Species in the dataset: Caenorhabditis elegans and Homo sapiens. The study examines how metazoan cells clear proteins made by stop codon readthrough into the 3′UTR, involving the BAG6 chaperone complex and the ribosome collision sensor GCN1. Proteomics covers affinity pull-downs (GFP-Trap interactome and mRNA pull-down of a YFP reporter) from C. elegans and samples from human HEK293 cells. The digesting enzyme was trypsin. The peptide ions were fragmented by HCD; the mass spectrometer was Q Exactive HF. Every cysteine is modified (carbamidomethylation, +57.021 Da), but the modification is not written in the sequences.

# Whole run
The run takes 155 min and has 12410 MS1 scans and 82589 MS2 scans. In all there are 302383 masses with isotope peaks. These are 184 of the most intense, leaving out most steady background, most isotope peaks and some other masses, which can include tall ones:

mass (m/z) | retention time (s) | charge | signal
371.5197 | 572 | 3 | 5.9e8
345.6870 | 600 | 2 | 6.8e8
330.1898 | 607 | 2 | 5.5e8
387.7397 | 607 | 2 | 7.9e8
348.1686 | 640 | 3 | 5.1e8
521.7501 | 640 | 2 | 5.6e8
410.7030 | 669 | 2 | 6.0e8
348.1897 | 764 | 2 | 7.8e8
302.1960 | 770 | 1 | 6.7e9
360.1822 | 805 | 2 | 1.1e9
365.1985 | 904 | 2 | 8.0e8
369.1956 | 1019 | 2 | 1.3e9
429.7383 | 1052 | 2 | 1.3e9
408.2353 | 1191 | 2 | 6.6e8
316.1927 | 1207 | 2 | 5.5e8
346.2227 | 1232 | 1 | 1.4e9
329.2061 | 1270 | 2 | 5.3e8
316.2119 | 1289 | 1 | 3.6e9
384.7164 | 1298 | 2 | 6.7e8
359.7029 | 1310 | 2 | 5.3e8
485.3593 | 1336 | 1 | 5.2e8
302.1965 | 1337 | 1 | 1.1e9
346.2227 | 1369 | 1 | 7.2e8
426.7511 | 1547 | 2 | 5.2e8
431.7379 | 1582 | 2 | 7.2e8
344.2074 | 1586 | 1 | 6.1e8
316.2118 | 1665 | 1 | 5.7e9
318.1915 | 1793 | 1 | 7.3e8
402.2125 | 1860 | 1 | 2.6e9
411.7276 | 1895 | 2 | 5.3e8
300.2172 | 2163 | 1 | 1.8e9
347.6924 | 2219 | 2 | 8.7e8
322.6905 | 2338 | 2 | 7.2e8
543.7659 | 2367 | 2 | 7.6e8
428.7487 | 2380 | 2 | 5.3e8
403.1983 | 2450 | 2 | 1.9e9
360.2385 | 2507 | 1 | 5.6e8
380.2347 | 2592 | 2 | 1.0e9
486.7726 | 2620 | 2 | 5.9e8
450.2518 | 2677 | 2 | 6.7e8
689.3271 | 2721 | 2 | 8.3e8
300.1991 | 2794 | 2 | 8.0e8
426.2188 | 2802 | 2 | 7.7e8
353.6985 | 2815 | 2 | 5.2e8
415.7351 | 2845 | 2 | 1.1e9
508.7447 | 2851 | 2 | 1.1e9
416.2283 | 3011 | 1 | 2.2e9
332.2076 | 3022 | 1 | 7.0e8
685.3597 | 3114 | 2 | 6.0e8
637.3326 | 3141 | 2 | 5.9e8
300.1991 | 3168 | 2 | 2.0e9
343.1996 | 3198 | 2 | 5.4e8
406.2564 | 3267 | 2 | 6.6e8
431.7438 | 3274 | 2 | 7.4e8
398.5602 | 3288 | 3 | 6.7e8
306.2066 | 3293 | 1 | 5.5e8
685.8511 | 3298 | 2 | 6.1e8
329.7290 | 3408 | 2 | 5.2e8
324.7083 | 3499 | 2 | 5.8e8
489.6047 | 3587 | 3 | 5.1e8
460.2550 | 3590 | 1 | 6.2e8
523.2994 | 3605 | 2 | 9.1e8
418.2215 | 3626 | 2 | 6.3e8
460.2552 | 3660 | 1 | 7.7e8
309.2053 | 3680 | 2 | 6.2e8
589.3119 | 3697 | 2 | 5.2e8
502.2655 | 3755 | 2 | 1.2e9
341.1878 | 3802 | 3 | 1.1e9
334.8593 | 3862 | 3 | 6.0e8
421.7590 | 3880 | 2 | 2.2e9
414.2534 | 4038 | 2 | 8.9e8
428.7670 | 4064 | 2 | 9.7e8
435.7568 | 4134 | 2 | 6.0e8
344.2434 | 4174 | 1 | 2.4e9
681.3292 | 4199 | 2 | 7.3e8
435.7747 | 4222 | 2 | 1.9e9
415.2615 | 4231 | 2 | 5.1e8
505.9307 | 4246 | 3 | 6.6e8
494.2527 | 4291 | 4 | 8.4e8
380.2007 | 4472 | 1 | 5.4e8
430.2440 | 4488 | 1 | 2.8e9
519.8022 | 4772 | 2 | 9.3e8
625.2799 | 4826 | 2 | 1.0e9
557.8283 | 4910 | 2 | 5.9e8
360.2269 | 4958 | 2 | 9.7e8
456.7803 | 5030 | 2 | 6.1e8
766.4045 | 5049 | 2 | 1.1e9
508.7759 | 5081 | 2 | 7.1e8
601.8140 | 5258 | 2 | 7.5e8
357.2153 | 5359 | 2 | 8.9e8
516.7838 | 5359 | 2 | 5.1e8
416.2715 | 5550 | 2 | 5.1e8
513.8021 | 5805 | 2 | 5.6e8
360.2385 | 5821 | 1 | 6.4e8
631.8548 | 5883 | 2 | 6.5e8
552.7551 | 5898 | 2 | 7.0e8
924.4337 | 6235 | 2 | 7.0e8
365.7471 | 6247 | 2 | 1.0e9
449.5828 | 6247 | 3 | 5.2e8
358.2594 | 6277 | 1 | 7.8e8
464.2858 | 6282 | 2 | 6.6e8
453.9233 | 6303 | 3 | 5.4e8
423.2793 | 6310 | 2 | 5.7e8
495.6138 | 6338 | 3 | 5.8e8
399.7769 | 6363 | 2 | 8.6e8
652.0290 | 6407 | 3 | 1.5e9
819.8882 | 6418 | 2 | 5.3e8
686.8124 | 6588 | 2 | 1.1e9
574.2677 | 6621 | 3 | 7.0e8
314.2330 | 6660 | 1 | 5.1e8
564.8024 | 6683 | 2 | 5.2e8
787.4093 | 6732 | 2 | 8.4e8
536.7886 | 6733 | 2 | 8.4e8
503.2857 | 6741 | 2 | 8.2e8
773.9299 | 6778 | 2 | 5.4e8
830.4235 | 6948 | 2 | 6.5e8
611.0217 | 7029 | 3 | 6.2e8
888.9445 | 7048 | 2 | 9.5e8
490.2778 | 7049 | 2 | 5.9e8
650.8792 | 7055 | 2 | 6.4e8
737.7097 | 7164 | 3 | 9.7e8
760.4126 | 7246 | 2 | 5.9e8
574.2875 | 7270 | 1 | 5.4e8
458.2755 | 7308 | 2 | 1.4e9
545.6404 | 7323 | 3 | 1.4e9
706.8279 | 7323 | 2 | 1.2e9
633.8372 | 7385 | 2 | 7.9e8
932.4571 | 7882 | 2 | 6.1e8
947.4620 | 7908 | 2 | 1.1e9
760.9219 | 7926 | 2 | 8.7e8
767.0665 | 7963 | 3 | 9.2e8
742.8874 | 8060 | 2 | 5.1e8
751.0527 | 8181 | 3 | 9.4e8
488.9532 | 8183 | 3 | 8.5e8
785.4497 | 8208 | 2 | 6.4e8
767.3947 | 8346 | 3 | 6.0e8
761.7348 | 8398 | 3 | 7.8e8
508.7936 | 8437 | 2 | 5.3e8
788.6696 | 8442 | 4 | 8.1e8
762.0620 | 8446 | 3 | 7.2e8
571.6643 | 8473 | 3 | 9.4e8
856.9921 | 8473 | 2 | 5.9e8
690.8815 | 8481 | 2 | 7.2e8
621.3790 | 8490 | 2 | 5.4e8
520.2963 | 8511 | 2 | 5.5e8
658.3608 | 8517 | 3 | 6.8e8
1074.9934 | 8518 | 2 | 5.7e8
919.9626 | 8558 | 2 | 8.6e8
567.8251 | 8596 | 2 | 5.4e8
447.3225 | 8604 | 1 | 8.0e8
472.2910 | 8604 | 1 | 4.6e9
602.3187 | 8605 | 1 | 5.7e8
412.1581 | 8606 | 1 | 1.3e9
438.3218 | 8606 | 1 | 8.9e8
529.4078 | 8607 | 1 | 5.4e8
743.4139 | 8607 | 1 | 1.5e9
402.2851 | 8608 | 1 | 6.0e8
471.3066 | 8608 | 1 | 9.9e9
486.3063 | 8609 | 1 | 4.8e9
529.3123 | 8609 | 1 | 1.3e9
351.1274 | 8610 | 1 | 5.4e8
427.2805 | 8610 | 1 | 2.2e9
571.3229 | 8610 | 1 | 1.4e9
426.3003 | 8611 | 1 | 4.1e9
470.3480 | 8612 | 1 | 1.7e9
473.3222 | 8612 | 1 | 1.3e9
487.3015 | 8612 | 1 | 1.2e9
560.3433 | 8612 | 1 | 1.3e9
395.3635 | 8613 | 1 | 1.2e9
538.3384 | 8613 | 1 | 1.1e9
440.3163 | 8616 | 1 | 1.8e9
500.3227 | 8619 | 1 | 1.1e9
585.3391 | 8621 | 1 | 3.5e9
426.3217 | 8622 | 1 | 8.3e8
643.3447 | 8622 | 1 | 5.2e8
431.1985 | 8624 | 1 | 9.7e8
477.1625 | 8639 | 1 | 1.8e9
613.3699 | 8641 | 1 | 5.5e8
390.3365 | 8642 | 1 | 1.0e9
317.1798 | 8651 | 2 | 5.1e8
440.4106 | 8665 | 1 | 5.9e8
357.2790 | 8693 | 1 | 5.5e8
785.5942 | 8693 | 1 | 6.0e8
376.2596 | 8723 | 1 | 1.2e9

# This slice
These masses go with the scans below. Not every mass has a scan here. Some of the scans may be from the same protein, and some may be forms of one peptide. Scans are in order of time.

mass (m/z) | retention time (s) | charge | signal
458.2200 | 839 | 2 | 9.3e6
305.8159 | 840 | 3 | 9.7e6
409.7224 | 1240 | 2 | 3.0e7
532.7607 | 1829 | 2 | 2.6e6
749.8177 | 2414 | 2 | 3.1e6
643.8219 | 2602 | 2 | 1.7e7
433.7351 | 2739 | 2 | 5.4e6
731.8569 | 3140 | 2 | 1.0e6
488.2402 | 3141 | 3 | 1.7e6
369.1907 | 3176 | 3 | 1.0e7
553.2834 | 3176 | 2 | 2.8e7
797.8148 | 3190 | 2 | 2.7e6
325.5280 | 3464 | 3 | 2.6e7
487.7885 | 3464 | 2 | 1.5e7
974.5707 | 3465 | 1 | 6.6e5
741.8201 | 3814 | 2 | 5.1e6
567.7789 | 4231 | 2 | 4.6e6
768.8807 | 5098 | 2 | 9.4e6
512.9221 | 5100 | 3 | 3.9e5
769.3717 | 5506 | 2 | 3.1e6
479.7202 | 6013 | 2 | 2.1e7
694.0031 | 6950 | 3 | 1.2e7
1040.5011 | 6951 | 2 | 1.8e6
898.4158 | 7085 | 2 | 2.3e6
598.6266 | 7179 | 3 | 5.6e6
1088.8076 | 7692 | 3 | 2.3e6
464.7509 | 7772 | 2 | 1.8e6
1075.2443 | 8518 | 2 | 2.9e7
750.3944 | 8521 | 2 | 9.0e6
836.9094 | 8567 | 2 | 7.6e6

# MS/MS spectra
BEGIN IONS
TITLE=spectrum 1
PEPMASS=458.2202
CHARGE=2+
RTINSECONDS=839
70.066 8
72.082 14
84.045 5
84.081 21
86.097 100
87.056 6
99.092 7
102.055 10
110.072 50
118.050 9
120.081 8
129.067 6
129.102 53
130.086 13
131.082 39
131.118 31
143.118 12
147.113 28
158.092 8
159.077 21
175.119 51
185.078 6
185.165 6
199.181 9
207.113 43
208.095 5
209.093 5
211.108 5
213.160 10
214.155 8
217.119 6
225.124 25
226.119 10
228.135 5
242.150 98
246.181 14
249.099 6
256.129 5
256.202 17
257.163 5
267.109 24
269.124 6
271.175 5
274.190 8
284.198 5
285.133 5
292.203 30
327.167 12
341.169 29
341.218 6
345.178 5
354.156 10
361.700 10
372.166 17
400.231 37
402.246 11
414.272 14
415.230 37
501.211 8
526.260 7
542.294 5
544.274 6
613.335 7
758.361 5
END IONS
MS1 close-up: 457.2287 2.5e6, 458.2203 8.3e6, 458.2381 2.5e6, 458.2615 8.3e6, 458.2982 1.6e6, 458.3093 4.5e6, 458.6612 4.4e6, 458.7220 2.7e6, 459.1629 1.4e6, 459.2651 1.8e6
Call: SFHEPGNK
Confidence: very high
Not ruled out: -
Protein: DNA replication licensing factor MCM2 (mcm-2, Q9XXI9)
Fragment annotation: y1-H2O (129.102) | imm. H (110.072) | a2 (207.113) | y4 (415.230) | y6²⁺ (341.169) | y1 (147.113) | imm. K-NH3 (84.081) | b3 (372.166) | y1-NH3 (130.086) | b3-H2O (354.156) | imm. E (102.055) | imm. F (120.081) | imm. P (70.066) | b4 (501.211) | y5-H2O (526.260) | imm. N (87.056) | y5 (544.274) | PGN internal (269.124) | imm. E-H2O (84.045)

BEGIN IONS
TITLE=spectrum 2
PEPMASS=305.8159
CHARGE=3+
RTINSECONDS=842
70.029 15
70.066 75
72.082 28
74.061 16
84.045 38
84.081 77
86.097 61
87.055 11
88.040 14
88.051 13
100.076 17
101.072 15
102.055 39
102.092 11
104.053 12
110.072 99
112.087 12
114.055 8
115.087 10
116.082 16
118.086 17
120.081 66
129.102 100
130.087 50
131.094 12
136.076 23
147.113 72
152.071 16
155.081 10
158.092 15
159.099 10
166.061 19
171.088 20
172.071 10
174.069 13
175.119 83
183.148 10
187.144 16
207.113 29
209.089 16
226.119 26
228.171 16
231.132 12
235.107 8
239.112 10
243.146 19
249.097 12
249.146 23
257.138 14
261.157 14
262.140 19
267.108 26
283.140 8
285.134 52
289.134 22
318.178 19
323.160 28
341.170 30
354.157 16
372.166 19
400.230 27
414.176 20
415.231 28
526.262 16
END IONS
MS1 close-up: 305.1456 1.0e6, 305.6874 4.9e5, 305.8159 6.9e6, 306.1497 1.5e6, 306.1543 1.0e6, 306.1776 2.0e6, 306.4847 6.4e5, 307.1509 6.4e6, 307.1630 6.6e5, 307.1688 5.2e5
Same neutral mass as scan 1, in a different charge state and at about the same time. Recurring here: that scan's b3, y1, y4 and y6²⁺.
Call: SFHEPGNK
Confidence: very high
Not ruled out: -
Protein: DNA replication licensing factor MCM2 (mcm-2, Q9XXI9)
Fragment annotation: y1-H2O (129.102) | imm. H (110.072) | imm. K-NH3 (84.081) | imm. P (70.066) | y1 (147.113) | imm. F (120.081) | y1-NH3 (130.087) | imm. E (102.055) | imm. E-H2O (84.045) | y6²⁺ (341.170) | a2 (207.113) | y4 (415.231) | FHE internal (414.176) | y2-H2O (243.146) | b3 (372.166) | y3 (318.178) | y5-H2O (526.262) | b3-H2O (354.157) | y1²⁺ (74.061) | y2 (261.157) | imm. N (87.055) | b2 (235.107)

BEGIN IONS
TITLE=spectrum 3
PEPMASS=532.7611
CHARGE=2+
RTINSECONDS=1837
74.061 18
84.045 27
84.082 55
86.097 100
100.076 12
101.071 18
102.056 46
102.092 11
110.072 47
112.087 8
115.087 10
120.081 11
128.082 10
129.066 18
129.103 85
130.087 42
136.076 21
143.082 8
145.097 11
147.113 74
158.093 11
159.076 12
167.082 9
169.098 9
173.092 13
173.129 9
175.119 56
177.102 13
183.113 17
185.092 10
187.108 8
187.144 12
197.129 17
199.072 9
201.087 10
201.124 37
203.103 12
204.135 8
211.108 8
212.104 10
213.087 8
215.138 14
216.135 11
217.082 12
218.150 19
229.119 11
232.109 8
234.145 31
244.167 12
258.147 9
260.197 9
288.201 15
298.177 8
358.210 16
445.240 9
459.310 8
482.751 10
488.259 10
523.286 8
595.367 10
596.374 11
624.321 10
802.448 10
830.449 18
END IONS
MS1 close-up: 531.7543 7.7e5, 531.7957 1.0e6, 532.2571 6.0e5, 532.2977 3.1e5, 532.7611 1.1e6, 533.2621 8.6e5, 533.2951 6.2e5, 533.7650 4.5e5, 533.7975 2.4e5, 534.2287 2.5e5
Call: ITM[Oxidation]QESPNK as its M+1 isotope
Confidence: very high
Not ruled out: -
Protein: DNA replication licensing factor MCM2 (mcm-2, Q9XXI9)
Fragment annotation: imm. L/I (86.097) | y1-H2O (129.103) | y1 (147.113) | imm. K-NH3 (84.082) | imm. E (102.056) | y1-NH3 (130.087) | imm. E-H2O (84.045) | imm. Q (101.071) | imm. T (74.061) | b2-H2O (197.129) | y3 (358.210) | b2 (215.138) | a2 (187.144) | y4 (445.240) | b3-CH4SO (298.177)

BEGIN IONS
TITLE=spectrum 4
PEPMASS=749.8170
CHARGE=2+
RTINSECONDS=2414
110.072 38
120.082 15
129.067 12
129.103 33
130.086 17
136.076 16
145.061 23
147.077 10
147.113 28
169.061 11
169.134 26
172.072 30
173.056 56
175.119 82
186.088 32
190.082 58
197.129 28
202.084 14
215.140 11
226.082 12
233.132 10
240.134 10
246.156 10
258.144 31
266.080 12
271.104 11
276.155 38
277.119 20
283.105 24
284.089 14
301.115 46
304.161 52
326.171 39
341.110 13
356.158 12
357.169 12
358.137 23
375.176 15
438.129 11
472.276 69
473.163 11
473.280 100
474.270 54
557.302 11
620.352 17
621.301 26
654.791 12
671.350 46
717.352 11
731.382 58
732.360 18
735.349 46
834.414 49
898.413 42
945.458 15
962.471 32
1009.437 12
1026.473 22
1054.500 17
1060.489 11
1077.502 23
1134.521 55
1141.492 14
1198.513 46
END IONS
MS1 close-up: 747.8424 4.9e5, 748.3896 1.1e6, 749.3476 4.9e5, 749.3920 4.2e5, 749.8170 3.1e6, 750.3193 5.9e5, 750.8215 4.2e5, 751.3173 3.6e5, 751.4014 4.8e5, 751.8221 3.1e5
Call: DGQGDQYNM[Oxidation]GIER
Confidence: very high
Not ruled out: -
Protein: cathepsin X (cpz-2, P92005)
Fragment annotation: y1 (175.119) | b2 (173.056) | y10-CH4SO (1134.521) | y4 (474.270) | y2 (304.161) | y7-CH4SO (834.414) | y6 (735.349) | b3 (301.115) | y10 (1198.513) | y6-CH4SO (671.350) | y7 (898.413) | y8-CH4SO (962.471) | y5 (621.301) | b3-H2O (283.105) | a2 (145.061) | b4 (358.137) | y9-CH4SO (1077.502) | y8 (1026.473) | imm. Y (136.076) | b3-NH3 (284.089) | y9 (1141.492) | b4-NH3 (341.110) | y11-H2O²⁺ (654.791) | y8-NH3 (1009.437) | y5-CH4SO (557.302) | b5 (473.163)

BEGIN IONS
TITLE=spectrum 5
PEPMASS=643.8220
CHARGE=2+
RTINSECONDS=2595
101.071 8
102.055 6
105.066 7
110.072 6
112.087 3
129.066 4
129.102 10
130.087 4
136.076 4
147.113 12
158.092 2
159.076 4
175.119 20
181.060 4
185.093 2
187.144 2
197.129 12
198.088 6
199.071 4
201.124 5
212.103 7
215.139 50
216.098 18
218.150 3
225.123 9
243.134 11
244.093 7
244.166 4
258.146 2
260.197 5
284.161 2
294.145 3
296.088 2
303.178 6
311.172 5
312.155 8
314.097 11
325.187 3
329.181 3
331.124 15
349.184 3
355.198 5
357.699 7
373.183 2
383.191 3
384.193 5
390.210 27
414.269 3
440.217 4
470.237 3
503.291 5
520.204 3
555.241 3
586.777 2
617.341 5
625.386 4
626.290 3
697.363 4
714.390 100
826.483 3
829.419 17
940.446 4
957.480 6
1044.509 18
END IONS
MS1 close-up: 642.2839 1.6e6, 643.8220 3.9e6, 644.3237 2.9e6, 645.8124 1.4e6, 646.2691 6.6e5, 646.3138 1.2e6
Call: ELSQDPNISQR
Confidence: very high
Not ruled out: -
Protein: DNA replication licensing factor MCM2 (mcm-2, Q9XXI9)
Fragment annotation: y6 (714.390) | a2 (215.139) | y3 (390.210) | y1 (175.119) | y9 (1044.509) | SQ internal (216.098) | y7 (829.419) | SQD internal (331.124) | b2 (243.134) | b2-H2O (225.123) | b3-H2O (312.155) | imm. Q (101.071) | y6²⁺ (357.699) | QD internal (244.093) | PN internal (212.103) | a1 (102.055) | SQ-H2O internal (198.088) | y2 (303.178) | y8 (957.480) | LSQ-H2O internal (311.172) | LS internal (201.124) | y4 (503.291) | y5 (617.341) | y8-NH3 (940.446) | b4-H2O (440.217) | y6-NH3 (697.363) | PNI internal (325.187) | LSQ internal (329.181) | imm. R-NH3 (112.087) | y6-NH3²⁺ (349.184) | b5-H2O (555.241) | y8-H2O²⁺ (470.237) | y3-NH3 (373.183) | y1-NH3 (158.092)

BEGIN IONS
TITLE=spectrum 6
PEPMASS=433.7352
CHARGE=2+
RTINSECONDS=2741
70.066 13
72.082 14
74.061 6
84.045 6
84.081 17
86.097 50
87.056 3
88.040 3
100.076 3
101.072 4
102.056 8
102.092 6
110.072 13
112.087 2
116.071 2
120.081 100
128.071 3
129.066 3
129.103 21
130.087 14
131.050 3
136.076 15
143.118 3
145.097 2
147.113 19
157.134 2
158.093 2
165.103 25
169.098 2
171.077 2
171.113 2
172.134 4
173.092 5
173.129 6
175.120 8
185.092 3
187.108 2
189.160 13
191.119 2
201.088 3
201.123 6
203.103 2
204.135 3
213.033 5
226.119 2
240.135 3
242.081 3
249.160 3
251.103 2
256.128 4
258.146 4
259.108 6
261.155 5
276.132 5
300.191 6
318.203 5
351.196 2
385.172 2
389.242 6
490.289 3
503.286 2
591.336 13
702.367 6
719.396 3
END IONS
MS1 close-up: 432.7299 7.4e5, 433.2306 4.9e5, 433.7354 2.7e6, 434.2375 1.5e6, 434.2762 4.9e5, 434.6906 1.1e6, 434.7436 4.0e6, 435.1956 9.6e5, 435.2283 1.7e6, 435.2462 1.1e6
Call: LSYLENK
Confidence: high
Not ruled out: -
Protein: AMP deaminase (ampd-1, A0A2C9C377)
Fragment annotation: imm. L/I (86.097) | y1-H2O (129.103) | y1 (147.113) | imm. K-NH3 (84.081) | imm. Y (136.076) | y1-NH3 (130.087) | imm. E (102.056) | a2 (173.129) | b2 (201.123) | imm. E-H2O (84.045) | y2 (261.155) | imm. N (87.056) | y4 (503.286)

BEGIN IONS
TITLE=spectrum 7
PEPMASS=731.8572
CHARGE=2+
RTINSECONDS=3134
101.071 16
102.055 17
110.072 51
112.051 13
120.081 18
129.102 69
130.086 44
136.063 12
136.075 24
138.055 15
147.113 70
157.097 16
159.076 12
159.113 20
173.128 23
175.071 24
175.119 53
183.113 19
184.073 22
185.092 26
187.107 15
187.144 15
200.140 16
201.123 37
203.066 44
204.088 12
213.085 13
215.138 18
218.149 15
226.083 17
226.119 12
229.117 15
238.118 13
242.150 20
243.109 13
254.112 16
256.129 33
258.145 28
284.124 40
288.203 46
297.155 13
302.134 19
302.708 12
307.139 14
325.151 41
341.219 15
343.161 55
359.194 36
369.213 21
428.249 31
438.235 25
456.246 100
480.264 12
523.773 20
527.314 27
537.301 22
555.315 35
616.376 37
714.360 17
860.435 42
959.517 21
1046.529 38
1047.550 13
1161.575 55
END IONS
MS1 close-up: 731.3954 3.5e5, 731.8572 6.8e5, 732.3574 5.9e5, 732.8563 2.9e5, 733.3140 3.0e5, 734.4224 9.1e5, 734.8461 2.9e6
Call: DSVDSVEDERLAK
Confidence: very high
Not ruled out: -
Protein: DNA replication licensing factor MCM2 (mcm-2, Q9XXI9)
Fragment annotation: y1 (147.113) | y1-H2O (129.102) | y10 (1161.575) | y1-NH3 (130.086) | b2 (203.066) | y7 (860.435) | b3-H2O (284.124) | y9 (1046.529) | y2-NH3 (201.123) | y5 (616.376) | a2 (175.071) | y8 (959.517) | y9²⁺ (523.773) | b3 (302.134) | imm. E (102.055) | y2-H2O (200.140) | y2 (218.149) | y8²⁺ (480.264)

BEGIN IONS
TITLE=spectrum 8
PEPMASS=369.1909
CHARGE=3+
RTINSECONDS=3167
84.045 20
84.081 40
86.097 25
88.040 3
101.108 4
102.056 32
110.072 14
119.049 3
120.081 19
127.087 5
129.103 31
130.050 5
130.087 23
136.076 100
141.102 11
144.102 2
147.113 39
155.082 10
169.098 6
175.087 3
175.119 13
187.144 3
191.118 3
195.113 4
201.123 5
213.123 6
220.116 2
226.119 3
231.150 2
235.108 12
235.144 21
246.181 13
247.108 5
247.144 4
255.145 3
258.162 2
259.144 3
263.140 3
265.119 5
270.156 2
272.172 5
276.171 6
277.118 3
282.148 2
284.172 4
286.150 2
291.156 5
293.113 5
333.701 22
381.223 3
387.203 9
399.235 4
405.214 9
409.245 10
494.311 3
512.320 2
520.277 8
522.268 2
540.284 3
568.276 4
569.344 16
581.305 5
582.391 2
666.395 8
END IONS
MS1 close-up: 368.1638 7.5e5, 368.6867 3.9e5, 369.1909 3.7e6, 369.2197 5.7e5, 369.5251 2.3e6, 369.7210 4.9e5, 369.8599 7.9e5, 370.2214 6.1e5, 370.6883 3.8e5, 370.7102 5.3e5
Call: KFEYEYVK
Confidence: very high
Not ruled out: -
Protein: cathepsin X (cpz-2, P92005)
Fragment annotation: imm. Y (136.076) | imm. K-NH3 (84.081) | y1 (147.113) | imm. E (102.056) | y1-H2O (129.103) | y1-NH3 (130.087) | imm. E-H2O (84.045) | imm. F (120.081) | y2 (246.181) | y3 (409.245) | b3-H2O (387.203) | b3 (405.214) | y4-H2O (520.277) | b2 (276.171) | b4 (568.276) | a1 (101.108) | b2-NH3 (259.144) | a4 (540.284) | b2-H2O (258.162)

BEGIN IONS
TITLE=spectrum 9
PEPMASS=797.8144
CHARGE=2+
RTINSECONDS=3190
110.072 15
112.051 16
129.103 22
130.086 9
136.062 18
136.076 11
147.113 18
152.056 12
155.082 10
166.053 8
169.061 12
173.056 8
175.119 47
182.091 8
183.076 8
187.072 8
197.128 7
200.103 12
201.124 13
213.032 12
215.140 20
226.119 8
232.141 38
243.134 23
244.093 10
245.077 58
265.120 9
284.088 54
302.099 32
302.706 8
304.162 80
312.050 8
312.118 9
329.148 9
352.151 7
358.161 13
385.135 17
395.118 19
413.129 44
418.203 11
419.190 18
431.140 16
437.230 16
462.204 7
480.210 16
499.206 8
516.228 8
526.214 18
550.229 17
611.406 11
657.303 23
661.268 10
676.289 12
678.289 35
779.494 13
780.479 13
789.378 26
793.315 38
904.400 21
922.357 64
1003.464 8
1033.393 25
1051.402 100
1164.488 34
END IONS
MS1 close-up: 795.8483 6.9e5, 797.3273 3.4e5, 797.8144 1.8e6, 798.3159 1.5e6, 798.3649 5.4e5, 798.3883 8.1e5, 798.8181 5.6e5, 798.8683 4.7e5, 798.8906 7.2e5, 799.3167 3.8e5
Call: EGDELEEDQMDER
Confidence: very high
Not ruled out: -
Protein: DNA replication licensing factor MCM2 (mcm-2, Q9XXI9)
Fragment annotation: y8 (1051.402) | y2 (304.162) | y7 (922.357) | DE internal (245.077) | b3-H2O (284.088) | y1 (175.119) | b4-H2O (413.129) | y6 (793.315) | y5 (678.289) | y9 (1164.488) | b3 (302.099) | y8-H2O (1033.393) | EL internal (243.134) | EL-CO internal (215.140) | y3 (419.190) | y4 (550.229) | b4 (431.140) | DEL internal (358.161) | b2-H2O (169.061) | DQ internal (244.093) | y5-NH3 (661.268) | b2 (187.072) | GD internal (173.056)

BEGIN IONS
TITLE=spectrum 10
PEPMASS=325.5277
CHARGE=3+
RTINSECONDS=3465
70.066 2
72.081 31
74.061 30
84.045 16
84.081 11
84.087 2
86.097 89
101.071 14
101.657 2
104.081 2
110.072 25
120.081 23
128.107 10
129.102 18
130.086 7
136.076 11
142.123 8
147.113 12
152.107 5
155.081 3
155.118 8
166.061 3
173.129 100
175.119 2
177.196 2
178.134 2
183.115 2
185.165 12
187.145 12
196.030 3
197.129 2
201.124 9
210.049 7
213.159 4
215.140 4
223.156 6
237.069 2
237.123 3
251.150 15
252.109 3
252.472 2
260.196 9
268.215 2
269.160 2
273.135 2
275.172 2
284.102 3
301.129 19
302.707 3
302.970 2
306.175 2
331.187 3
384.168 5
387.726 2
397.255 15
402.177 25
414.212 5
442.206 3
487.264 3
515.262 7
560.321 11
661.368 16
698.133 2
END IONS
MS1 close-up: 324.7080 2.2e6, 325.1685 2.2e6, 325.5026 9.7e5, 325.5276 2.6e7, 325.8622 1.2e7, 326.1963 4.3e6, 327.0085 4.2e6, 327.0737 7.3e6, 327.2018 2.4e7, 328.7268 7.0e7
Call: TVLTYHLK
Confidence: very high
Not ruled out: -
Protein: Putative phospholipase B-like 2 (F09B12.3, O62146)
Fragment annotation: a2 (173.129) | imm. L/I (86.097) | imm. V (72.081) | y1²⁺ (74.061) | imm. H (110.072) | TYH internal (402.177) | YH internal (301.129) | y1-H2O (129.102) | y5 (661.368) | y3 (397.255) | HL internal (251.150) | VL-CO internal (185.165) | LT-CO internal (187.145) | y1 (147.113) | y4 (560.321) | imm. K-NH3 (84.081) | imm. Y (136.076) | b2 (201.124) | y2 (260.196) | LTYH internal (515.262) | y1-NH3 (130.086) | HL-CO internal (223.156) | YHL internal (414.212) | TYH-H2O internal (384.168) | LT internal (215.140) | VL internal (213.159) | y5²⁺ (331.187) | LT-H2O internal (197.129) | b2-H2O (183.115) | y6²⁺ (387.726) | YH-CO internal (273.135)

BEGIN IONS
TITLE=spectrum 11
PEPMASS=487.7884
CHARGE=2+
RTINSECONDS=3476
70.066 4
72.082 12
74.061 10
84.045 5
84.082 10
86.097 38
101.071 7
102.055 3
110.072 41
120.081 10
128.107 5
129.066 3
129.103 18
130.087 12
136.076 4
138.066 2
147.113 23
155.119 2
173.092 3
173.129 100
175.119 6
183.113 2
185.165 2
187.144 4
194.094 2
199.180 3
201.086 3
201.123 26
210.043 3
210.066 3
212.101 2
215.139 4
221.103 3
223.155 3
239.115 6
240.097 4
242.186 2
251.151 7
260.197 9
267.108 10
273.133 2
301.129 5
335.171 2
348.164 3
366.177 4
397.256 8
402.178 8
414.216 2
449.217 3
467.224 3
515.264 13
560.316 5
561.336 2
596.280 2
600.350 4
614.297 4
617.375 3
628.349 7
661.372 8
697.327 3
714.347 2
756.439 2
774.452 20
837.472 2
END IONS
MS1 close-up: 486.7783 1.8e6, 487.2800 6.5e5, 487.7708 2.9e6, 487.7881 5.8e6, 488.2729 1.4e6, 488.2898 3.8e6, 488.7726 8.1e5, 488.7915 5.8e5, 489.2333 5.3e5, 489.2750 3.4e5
Same neutral mass as scan 10, at another charge and at about the same time. Shared peaks include that scan's b2, y1, y2, y3, y4 and y5.
Call: TVLTYHLK
Confidence: very high
Not ruled out: -
Protein: Putative phospholipase B-like 2 (F09B12.3, O62146)
Fragment annotation: a2 (173.129) | imm. H (110.072) | imm. L/I (86.097) | b2 (201.123) | y1 (147.113) | y6 (774.452) | y1-H2O (129.103) | LTYH internal (515.264) | y1-NH3 (130.087) | imm. V (72.082) | imm. K-NH3 (84.082) | a1 (74.061) | y2 (260.197) | y3 (397.256) | TYH internal (402.178) | y5 (661.372) | HL internal (251.151) | YH internal (301.129) | y4 (560.316) | LT internal (215.139) | LT-CO internal (187.144) | imm. Y (136.076) | HL-CO internal (223.155) | YHL internal (414.216) | y6-H2O (756.439) | YH-CO internal (273.133) | b2-H2O (183.113) | y2-H2O (242.186)
Probable co-eluting peptide: HEVTFTLK, charge 2, m/z 487.77; its peaks: b2 (267.108) | b3 (366.177) | b4 (467.224) | b5 (614.297) | y7 (837.472)

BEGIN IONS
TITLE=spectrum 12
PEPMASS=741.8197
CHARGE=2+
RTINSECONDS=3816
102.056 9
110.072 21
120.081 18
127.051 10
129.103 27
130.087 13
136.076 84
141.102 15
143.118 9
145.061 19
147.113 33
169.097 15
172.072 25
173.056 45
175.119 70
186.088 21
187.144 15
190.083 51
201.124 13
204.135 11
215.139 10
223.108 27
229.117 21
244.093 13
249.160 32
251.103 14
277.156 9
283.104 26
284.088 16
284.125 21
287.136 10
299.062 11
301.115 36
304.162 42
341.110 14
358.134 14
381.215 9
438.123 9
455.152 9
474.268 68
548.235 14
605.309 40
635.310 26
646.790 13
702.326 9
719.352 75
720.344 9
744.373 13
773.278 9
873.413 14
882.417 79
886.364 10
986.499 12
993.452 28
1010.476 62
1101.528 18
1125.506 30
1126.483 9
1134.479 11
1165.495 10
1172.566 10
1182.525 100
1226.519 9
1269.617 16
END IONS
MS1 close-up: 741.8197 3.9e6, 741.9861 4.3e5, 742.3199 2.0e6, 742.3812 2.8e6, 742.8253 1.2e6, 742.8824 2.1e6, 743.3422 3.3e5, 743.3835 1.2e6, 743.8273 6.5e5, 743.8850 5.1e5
Against scan 4, this peptide measures about 15.99 Da lighter. Recurring here: scan 4's b2, b3, b4, y1, y2 and y4. Moved by the same mass: that scan's y5 to 605.309, y6 to 719.352, y7 to 882.417, y8 to 1010.476, y9 to 1125.506.
Call: DGQGDQYNMGIER
Confidence: very high
Not ruled out: -
Protein: cathepsin X (cpz-2, P92005)
Fragment annotation: y10 (1182.525) | imm. Y (136.076) | y7 (882.417) | y6 (719.352) | y1 (175.119) | y4 (474.268) | y8 (1010.476) | b2 (173.056) | y2 (304.162) | y5 (605.309) | b3 (301.115) | y9 (1125.506) | y8-NH3 (993.452) | b3-H2O (283.104) | GQ internal (186.088) | a2 (145.061) | b3-NH3 (284.088) | b4 (358.134) | b4-NH3 (341.110) | DQ internal (244.093) | y11-H2O²⁺ (646.790) | y2-NH3 (287.136) | y10-NH3 (1165.495) | y6-NH3 (702.326) | imm. E (102.056) | b5-H2O (455.152)

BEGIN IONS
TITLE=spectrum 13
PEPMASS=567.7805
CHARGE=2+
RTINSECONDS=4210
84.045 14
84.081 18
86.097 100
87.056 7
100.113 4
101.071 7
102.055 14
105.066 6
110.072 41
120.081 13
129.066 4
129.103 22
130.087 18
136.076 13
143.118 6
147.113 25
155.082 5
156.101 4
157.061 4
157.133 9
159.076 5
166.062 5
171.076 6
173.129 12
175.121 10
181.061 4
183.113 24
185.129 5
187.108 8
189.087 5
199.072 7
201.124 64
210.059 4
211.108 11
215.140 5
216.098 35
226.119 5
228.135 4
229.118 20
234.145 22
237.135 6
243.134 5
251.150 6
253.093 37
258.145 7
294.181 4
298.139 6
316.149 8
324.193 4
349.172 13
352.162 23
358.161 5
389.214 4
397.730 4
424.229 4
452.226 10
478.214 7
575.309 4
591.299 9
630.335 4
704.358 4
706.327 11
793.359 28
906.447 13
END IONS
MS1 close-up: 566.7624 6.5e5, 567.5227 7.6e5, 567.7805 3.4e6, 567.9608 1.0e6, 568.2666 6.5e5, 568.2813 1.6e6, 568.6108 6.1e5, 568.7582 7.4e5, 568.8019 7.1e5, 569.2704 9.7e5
Call: EVLSDLEDSK
Confidence: very high
Not ruled out: -
Protein: AMP deaminase (ampd-1, A0A2C9C377)
Fragment annotation: imm. L/I (86.097) | a2 (201.124) | y7 (793.359) | y1 (147.113) | y2 (234.145) | y1-H2O (129.103) | b2 (229.118) | imm. K-NH3 (84.081) | y1-NH3 (130.087) | imm. E-H2O (84.045) | a1 (102.055) | y3 (349.172) | y8 (906.447) | b2-H2O (211.108) | y6 (706.327) | y5 (591.299) | LSD internal (316.149) | y4 (478.214) | LSD-H2O internal (298.139) | LE internal (243.134) | DLE internal (358.161) | LE-CO internal (215.140) | b3-H2O (324.193)

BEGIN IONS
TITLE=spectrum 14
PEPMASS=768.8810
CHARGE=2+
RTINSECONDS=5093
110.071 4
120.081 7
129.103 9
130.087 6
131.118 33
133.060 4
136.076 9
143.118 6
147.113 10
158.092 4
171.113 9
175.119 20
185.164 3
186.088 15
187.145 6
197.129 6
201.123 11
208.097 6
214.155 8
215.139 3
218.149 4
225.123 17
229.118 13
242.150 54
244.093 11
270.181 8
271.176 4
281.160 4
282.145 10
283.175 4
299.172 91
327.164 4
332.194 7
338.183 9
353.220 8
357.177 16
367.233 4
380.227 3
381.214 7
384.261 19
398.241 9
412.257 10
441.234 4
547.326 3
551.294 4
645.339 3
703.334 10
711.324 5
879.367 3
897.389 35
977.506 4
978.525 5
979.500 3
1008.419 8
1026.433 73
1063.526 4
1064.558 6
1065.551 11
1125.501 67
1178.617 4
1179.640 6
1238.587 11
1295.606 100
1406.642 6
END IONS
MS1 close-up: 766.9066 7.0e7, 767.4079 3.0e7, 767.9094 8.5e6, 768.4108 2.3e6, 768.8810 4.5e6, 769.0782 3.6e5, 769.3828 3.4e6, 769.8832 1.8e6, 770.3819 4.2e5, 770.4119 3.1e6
Call: IQGLVEEGCNVYR
Confidence: very high
Not ruled out: -
Protein: cathepsin X (cpz-2, P92005)
Fragment annotation: y11 (1295.606) | b3 (299.172) | y8 (1026.433) | y9 (1125.501) | b2 (242.150) | y7 (897.389) | y1 (175.119) | a4 (384.261) | b2-NH3 (225.123) | QG internal (186.088) | VE internal (229.118) | VE-CO internal (201.123) | y10 (1238.587) | y12-H2O²⁺ (703.334) | b3-NH3 (282.145) | b4 (412.257) | imm. Y (136.076) | QGLV internal (398.241) | y2 (338.183) | GL internal (171.113) | a2 (214.155) | y8-H2O (1008.419) | GLV internal (270.181) | y12-NH3 (1406.642) | GL-CO internal (143.118) | y5 (711.324) | y4 (551.294) | a3 (271.176) | y1-NH3 (158.092) | b3-H2O (281.160)

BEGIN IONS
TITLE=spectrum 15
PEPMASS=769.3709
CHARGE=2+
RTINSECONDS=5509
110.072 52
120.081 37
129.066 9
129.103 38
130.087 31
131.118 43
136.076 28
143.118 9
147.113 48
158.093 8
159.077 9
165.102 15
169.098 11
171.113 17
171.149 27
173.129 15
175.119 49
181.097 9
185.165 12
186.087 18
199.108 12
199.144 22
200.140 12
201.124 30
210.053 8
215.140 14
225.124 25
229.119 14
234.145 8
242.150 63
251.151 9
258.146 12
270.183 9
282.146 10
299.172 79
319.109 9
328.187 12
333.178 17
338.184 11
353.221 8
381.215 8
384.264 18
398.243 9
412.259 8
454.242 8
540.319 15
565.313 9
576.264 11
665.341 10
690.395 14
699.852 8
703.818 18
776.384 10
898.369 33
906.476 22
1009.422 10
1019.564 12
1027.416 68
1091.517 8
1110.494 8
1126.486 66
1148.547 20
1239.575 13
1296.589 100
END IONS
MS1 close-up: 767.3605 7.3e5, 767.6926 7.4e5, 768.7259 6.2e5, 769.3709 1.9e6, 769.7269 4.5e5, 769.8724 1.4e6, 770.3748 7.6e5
Against scan 14, the neutral mass is about 0.98 Da heavier. Shared peaks include that scan's b2, b3, b4, y1 and y2. Shifted by that mass: scan 14's y7 to 898.369, y8 to 1027.416, y9 to 1126.486, y10 to 1239.575, y11 to 1296.589.
Call: IQGLVEEGCN[Deamidated]VYR
Confidence: high
Not ruled out: -
Protein: cathepsin X (cpz-2, P92005)
Fragment annotation: y11 (1296.589) | b3 (299.172) | y8 (1027.416) | y9 (1126.486) | b2 (242.150) | y1 (175.119) | y7 (898.369) | VE-CO internal (201.124) | imm. Y (136.076) | b2-NH3 (225.124) | a4 (384.264) | y12-H2O²⁺ (703.818) | QG internal (186.087) | GL internal (171.113) | VE internal (229.119) | y10 (1239.575) | y2 (338.184) | b3-NH3 (282.146) | GLV internal (270.183) | QGLV internal (398.243) | GL-CO internal (143.118) | b4 (412.259) | y1-NH3 (158.093)

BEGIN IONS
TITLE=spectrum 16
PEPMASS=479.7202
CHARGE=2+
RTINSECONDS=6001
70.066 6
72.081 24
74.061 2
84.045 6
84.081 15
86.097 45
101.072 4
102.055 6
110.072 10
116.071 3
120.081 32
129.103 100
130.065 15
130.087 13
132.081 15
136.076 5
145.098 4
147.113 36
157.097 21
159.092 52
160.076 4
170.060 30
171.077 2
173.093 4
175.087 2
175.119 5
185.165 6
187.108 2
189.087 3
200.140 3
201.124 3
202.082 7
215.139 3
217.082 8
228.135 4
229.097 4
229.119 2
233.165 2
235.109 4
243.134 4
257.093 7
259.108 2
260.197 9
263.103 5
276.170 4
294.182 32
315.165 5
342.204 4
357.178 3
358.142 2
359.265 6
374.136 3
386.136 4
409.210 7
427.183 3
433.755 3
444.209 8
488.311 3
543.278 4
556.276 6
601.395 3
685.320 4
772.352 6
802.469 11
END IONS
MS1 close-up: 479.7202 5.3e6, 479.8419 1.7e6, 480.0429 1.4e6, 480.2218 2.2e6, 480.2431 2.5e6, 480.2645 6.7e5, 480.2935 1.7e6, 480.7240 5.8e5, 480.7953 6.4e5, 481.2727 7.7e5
Call: WSEFDFK
Confidence: very high
Not ruled out: -
Protein: Putative phospholipase B-like 2 (F09B12.3, O62146)
Fragment annotation: y1-H2O (129.103) | imm. W (159.092) | y1 (147.113) | imm. F (120.081) | y2 (294.182) | imm. K-NH3 (84.081) | y1-NH3 (130.087) | y3 (409.210) | imm. E-H2O (84.045) | y6 (772.352) | y4 (556.276) | imm. E (102.055) | y2-H2O (276.170) | y5 (685.320)

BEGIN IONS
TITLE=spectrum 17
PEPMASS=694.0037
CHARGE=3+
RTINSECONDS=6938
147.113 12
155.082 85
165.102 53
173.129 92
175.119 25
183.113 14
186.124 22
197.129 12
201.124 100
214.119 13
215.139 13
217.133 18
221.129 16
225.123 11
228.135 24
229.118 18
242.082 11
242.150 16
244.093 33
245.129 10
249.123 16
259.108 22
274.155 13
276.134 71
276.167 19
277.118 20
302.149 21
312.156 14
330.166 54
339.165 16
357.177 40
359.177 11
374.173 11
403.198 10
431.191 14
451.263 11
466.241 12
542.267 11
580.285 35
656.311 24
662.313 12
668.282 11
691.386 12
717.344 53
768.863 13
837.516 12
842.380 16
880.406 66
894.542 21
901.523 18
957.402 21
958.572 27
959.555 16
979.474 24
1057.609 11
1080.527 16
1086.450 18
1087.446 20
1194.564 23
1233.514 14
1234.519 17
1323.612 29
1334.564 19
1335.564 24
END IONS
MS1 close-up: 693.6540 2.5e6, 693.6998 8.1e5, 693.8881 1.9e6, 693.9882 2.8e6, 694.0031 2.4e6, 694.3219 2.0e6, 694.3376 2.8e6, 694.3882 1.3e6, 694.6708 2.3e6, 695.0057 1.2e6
Call: GPFELNVENTVYHNYQR
Confidence: very high
Not ruled out: -
Protein: DNA replication licensing factor MCM2 (mcm-2, Q9XXI9)
Fragment annotation: b2 (155.082) | y6 (880.406) | y5 (717.344) | ELN internal (357.177) | y4 (580.285) | y10 (1323.612) | y1 (175.119) | y7 (979.474) | y9 (1194.564) | b3 (302.149) | y8 (1080.527) | ELN-H2O internal (339.165) | b4 (431.191) | y12²⁺ (768.863) | a3 (274.155) | y10²⁺ (662.313) | y3 (466.241) | PFE internal (374.173) | y5²⁺ (359.177) | a4 (403.198)

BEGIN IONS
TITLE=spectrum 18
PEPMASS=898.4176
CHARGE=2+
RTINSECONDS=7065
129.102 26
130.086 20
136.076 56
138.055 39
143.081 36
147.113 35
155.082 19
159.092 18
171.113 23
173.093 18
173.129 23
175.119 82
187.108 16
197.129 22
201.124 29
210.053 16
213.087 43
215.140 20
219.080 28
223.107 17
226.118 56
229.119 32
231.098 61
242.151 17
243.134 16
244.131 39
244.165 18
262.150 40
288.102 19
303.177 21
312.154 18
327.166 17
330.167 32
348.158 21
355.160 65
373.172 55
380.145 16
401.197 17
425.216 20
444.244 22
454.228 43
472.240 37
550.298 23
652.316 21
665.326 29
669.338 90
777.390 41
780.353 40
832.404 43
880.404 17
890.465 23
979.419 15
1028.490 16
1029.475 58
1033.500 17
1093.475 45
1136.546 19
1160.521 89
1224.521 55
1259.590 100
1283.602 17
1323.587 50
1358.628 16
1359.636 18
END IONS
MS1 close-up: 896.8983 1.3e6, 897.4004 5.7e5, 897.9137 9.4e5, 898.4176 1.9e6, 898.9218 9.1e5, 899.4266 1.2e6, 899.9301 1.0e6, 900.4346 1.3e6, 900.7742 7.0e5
Call: AATEVVMNM[Oxidation]YPFYSR as its M+1 isotope
Confidence: very high
Not ruled out: -
Protein: DNA replication licensing factor MCM2 (mcm-2, Q9XXI9)
Fragment annotation: y10-CH4SO (1259.590) | y5 (669.338) | y9-CH4SO (1160.521) | y1 (175.119) | b4-H2O (355.160) | TE internal (231.098) | y8-CH4SO (1029.475) | b3-H2O (226.118) | imm. Y (136.076) | b4 (373.172) | y9 (1224.521) | y10 (1323.587) | y8 (1093.475) | TE-H2O internal (213.087) | y6 (832.404) | b5-H2O (454.228) | y2 (262.150) | b3 (244.131) | b5 (472.240) | b2 (143.081) | EV internal (229.119) | TEV internal (330.167) | EV-CO internal (201.124) | a5 (444.244) | y5-NH3 (652.316) | y3 (425.216) | AT-H2O internal (155.082) | AT internal (173.093) | TEV-H2O internal (312.154) | y7 (979.419)

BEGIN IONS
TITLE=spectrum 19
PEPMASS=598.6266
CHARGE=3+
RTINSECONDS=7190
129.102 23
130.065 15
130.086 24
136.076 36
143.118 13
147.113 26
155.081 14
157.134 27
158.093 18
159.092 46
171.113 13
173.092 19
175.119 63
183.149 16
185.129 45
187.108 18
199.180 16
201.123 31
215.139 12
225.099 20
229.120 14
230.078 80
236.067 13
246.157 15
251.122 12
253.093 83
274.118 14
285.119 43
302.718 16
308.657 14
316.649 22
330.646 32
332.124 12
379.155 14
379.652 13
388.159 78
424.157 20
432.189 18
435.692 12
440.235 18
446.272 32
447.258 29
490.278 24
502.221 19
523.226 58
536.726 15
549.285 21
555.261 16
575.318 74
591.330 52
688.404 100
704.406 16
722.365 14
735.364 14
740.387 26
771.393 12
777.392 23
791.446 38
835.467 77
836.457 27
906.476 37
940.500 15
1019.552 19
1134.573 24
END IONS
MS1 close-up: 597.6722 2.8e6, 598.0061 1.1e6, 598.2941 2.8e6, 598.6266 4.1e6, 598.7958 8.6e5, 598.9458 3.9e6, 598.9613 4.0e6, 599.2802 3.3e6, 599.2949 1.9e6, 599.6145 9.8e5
Call: DHGNVHDLDSLTALMR
Confidence: very high
Not ruled out: -
Protein: Putative phospholipase B-like 2 (F09B12.3, O62146)
Fragment annotation: b2 (253.093) | b7²⁺ (388.159) | y1 (175.119) | b5 (523.226) | y5 (591.330) | y7 (791.446) | y8 (906.476) | b6²⁺ (330.646) | y10 (1134.573) | y4 (490.278) | b4 (424.157) | a2 (225.099) | y9 (1019.552) | b9²⁺ (502.221) | y1-NH3 (158.093) | y6 (704.406) | b10-H2O²⁺ (536.726) | b7-H2O²⁺ (379.155) | b7-NH3²⁺ (379.652) | y14²⁺ (771.393) | b8-H2O²⁺ (435.692)

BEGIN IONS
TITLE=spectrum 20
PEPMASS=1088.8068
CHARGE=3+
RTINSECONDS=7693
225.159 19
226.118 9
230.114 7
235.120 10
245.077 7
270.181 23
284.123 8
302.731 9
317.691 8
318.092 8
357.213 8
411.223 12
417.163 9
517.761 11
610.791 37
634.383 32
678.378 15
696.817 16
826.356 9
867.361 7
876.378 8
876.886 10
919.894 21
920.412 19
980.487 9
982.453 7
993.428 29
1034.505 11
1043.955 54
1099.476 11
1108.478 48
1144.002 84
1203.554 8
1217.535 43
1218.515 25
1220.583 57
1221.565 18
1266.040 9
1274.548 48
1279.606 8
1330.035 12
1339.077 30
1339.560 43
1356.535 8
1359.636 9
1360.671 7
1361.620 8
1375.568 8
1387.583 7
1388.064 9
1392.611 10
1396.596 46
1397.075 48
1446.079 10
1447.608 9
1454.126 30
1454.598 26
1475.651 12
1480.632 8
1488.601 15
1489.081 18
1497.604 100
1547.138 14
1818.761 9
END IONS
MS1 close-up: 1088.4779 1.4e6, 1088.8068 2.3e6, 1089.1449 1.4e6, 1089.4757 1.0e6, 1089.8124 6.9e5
Call: GLVSDDENFAETFSTEEGDGEGGGGGDFVGRR as its M+1 isotope
Confidence: very high
Not ruled out: -
Protein: Isoform a of Zinc transporter ttm-1 (ttm-1, O45923-2)
Fragment annotation: y29²⁺ (1497.604) | y23²⁺ (1144.002) | y13 (1220.583) | y21²⁺ (1043.955) | y22²⁺ (1108.478) | y25²⁺ (1274.548) | y27²⁺ (1396.596) | y24²⁺ (1217.535) | y13²⁺ (610.791) | y5 (634.383) | y28²⁺ (1454.126) | y26²⁺ (1339.077) | y20²⁺ (993.428) | b3 (270.181) | y19²⁺ (919.894) | y29-NH3²⁺ (1489.081) | y15²⁺ (696.817) | y29-H2O²⁺ (1488.601) | y30²⁺ (1547.138) | y11 (1034.505) | y22-H2O²⁺ (1099.476) | y11²⁺ (517.761) | y18²⁺ iso1 (876.886) | y15 (1392.611) | y27-NH3²⁺ (1388.064) | y25-NH3²⁺ (1266.040) | VSDD internal (417.163) | y13-NH3 (1203.554) | SDD internal (318.092) | y18²⁺ (876.378) | b4 (357.213) | y5²⁺ (317.691) | y27-H2O²⁺ (1387.583) | y18-H2O²⁺ (867.361) | DE internal (245.077)

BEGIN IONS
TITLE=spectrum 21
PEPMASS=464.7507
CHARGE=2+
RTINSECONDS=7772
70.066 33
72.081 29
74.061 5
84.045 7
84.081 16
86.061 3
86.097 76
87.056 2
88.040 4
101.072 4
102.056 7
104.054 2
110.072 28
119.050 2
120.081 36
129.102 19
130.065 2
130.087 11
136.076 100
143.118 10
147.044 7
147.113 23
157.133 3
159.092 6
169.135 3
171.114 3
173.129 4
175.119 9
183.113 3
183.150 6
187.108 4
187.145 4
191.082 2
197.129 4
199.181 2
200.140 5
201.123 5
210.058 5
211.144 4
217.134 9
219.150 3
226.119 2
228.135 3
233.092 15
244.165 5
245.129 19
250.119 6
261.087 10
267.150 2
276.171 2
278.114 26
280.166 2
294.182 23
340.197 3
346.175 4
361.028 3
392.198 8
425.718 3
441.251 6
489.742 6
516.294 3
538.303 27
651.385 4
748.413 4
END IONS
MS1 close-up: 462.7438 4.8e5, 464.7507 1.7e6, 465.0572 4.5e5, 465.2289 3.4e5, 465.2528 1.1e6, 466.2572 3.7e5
Call: YNIPFFK
Confidence: very high
Not ruled out: -
Protein: Putative phospholipase B-like 2 (F09B12.3, O62146)
Fragment annotation: imm. Y (136.076) | imm. L/I (86.097) | imm. F (120.081) | imm. P (70.066) | y4 (538.303) | b2 (278.114) | y1 (147.113) | y2 (294.182) | PF internal (245.129) | y1-H2O (129.102) | imm. K-NH3 (84.081) | y1-NH3 (130.087) | b2-NH3 (261.087) | PF-CO internal (217.134) | PFF internal (392.198) | y3 (441.251) | a2 (250.119) | IP-CO internal (183.150) | NI-CO internal (200.140) | y5 (651.385) | IP internal (211.144) | NI internal (228.135) | imm. N (87.056) | y2-H2O (276.171)

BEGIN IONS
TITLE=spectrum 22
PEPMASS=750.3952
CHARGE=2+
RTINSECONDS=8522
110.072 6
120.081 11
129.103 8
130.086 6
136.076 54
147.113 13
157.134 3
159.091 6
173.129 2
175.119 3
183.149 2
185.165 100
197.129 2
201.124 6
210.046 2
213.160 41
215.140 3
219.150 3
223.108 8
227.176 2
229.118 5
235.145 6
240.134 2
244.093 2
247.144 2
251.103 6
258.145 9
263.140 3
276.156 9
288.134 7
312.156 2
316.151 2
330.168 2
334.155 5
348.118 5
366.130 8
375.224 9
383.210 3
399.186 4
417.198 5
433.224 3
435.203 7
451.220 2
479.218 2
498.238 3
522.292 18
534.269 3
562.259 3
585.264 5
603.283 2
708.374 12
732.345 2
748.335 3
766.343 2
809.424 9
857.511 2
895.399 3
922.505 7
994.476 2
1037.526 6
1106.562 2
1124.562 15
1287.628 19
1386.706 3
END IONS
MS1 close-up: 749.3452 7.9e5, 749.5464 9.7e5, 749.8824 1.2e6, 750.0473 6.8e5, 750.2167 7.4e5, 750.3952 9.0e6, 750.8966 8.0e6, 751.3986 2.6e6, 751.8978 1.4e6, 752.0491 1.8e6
Call: IVYSDLTWFVEK
Confidence: very high
Not ruled out: -
Protein: Putative phospholipase B-like 2 (F09B12.3, O62146)
Fragment annotation: a2 (185.165) | imm. Y (136.076) | b2 (213.160) | y10 (1287.628) | y4 (522.292) | y9 (1124.562) | y1 (147.113) | y5 (708.374) | imm. F (120.081) | y6 (809.424) | y2-H2O (258.145) | y3 (375.224) | y2 (276.156) | YSD internal (366.130) | y1-H2O (129.103) | YS-CO internal (223.108) | TWF internal (435.203) | y7 (922.505) | TW internal (288.134) | VY-CO internal (235.145) | y8 (1037.526) | YS internal (251.103) | y1-NH3 (130.086) | DL-CO internal (201.124) | imm. W (159.091) | WF internal (334.155) | DL internal (229.118) | YSD-H2O internal (348.118) | SDLT internal (417.198) | VY internal (263.140) | WFV internal (433.224) | TWFV internal (534.269) | FV-CO internal (219.150) | LT internal (215.140) | y11 (1386.706) | DLT internal (330.168) | YSDL internal (479.218) | SDL internal (316.151) | FV internal (247.144) | y9-H2O (1106.562) | LT-H2O internal (197.129) | DLT-H2O internal (312.156)

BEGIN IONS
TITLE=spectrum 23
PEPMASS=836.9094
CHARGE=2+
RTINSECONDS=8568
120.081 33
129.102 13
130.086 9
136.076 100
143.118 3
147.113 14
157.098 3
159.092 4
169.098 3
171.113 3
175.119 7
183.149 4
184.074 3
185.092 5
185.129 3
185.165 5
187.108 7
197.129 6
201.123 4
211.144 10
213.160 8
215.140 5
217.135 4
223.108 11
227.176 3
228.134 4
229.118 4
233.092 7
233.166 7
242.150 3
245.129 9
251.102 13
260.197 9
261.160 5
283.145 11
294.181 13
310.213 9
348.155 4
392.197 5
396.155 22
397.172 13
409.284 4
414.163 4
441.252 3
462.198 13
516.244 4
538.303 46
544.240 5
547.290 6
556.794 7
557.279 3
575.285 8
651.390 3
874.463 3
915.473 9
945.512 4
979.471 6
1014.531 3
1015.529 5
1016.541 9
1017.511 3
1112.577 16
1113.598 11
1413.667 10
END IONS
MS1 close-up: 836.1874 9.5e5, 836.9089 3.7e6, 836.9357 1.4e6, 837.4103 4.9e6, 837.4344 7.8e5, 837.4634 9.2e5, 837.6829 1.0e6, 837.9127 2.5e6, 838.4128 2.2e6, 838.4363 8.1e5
Relative to scan 21, the neutral mass is about 744.32 Da heavier. Shared peaks include that scan's y1, y2, y3, y4 and y5.
Call: YSYFPSYNIPFFK
Confidence: very high
Not ruled out: -
Protein: Putative phospholipase B-like 2 (F09B12.3, O62146)
Fragment annotation: imm. Y (136.076) | y4 (538.303) | imm. F (120.081) | b3-H2O (396.155) | y9 (1112.577) | y1 (147.113) | y1-H2O (129.102) | b2 (251.102) | y2 (294.181) | PSYN internal (462.198) | a2 (223.108) | IP internal (211.144) | y1-NH3 (130.086) | FP internal (245.129) | PSYNI internal (575.285) | b2-H2O (233.092) | y9²⁺ (556.794) | PFF internal (392.197) | y8 (1015.529) | PS internal (185.092) | IP-CO internal (183.149) | PSY internal (348.155) | FP-CO internal (217.135) | b3 (414.163) | NI internal (228.134) | y5 (651.390) | y3 (441.252) | PS-CO internal (157.098)

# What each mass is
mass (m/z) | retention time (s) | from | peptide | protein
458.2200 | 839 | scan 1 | SFHEPGNK | mcm-2
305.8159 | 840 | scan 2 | SFHEPGNK | mcm-2
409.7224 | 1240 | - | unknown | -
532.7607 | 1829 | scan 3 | ITM[Oxidation]QESPNK as its M+1 isotope | mcm-2
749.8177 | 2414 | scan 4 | DGQGDQYNM[Oxidation]GIER | cpz-2
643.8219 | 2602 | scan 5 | ELSQDPNISQR | mcm-2
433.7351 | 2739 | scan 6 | LSYLENK | ampd-1
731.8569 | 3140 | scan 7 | DSVDSVEDERLAK | mcm-2
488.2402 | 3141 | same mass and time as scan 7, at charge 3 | DSVDSVEDERLAK | mcm-2
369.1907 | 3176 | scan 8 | KFEYEYVK | cpz-2
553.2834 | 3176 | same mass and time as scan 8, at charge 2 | KFEYEYVK | cpz-2
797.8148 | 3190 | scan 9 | EGDELEEDQMDER | mcm-2
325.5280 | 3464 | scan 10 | TVLTYHLK | F09B12.3
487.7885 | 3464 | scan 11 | TVLTYHLK | F09B12.3
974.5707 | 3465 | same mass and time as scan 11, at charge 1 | TVLTYHLK | F09B12.3
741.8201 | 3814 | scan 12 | DGQGDQYNMGIER | cpz-2
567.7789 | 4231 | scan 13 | EVLSDLEDSK | ampd-1
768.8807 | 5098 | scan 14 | IQGLVEEGCNVYR | cpz-2
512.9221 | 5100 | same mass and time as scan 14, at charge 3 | IQGLVEEGCNVYR | cpz-2
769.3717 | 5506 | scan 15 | IQGLVEEGCN[Deamidated]VYR | cpz-2
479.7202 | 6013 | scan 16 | WSEFDFK | F09B12.3
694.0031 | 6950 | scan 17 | GPFELNVENTVYHNYQR | mcm-2
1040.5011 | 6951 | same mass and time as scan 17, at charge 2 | GPFELNVENTVYHNYQR | mcm-2
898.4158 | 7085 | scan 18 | AATEVVMNM[Oxidation]YPFYSR as its M+1 isotope | mcm-2
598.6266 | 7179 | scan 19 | DHGNVHDLDSLTALMR | F09B12.3
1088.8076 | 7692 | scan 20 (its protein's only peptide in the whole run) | GLVSDDENFAETFSTEEGDGEGGGGGDFVGRR as its M+1 isotope | ttm-1 (rests on one peptide)
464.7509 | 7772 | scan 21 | YNIPFFK | F09B12.3
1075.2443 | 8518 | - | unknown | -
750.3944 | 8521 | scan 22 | IVYSDLTWFVEK | F09B12.3
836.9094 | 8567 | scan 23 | YSYFPSYNIPFFK | F09B12.3

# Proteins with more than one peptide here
- Scans 1, 2, 3, 5, 7, 9, 17 and 18: 7 peptides of DNA replication licensing factor MCM2 (mcm-2, Q9XXI9). These scans cover residues 178-185, 238-252, 335-360, 441-451, 640-652 and 671-683 of its 881 residues.
- Scans 4, 8, 12, 14 and 15: 3 peptides of cathepsin X (cpz-2, P92005). These scans cover residues 305-317, 379-386 and 441-453 of its 467 residues.
- Scans 6 and 13: 2 peptides of AMP deaminase (ampd-1, A0A2C9C377). These scans cover residues 464-470 and 609-618 of its 948 residues.
- Scans 10, 11, 16, 19, 21, 22 and 23: 6 peptides of Putative phospholipase B-like 2 (F09B12.3, O62146). These scans cover residues 125-132, 396-420, 453-468 and 549-555 of its 582 residues.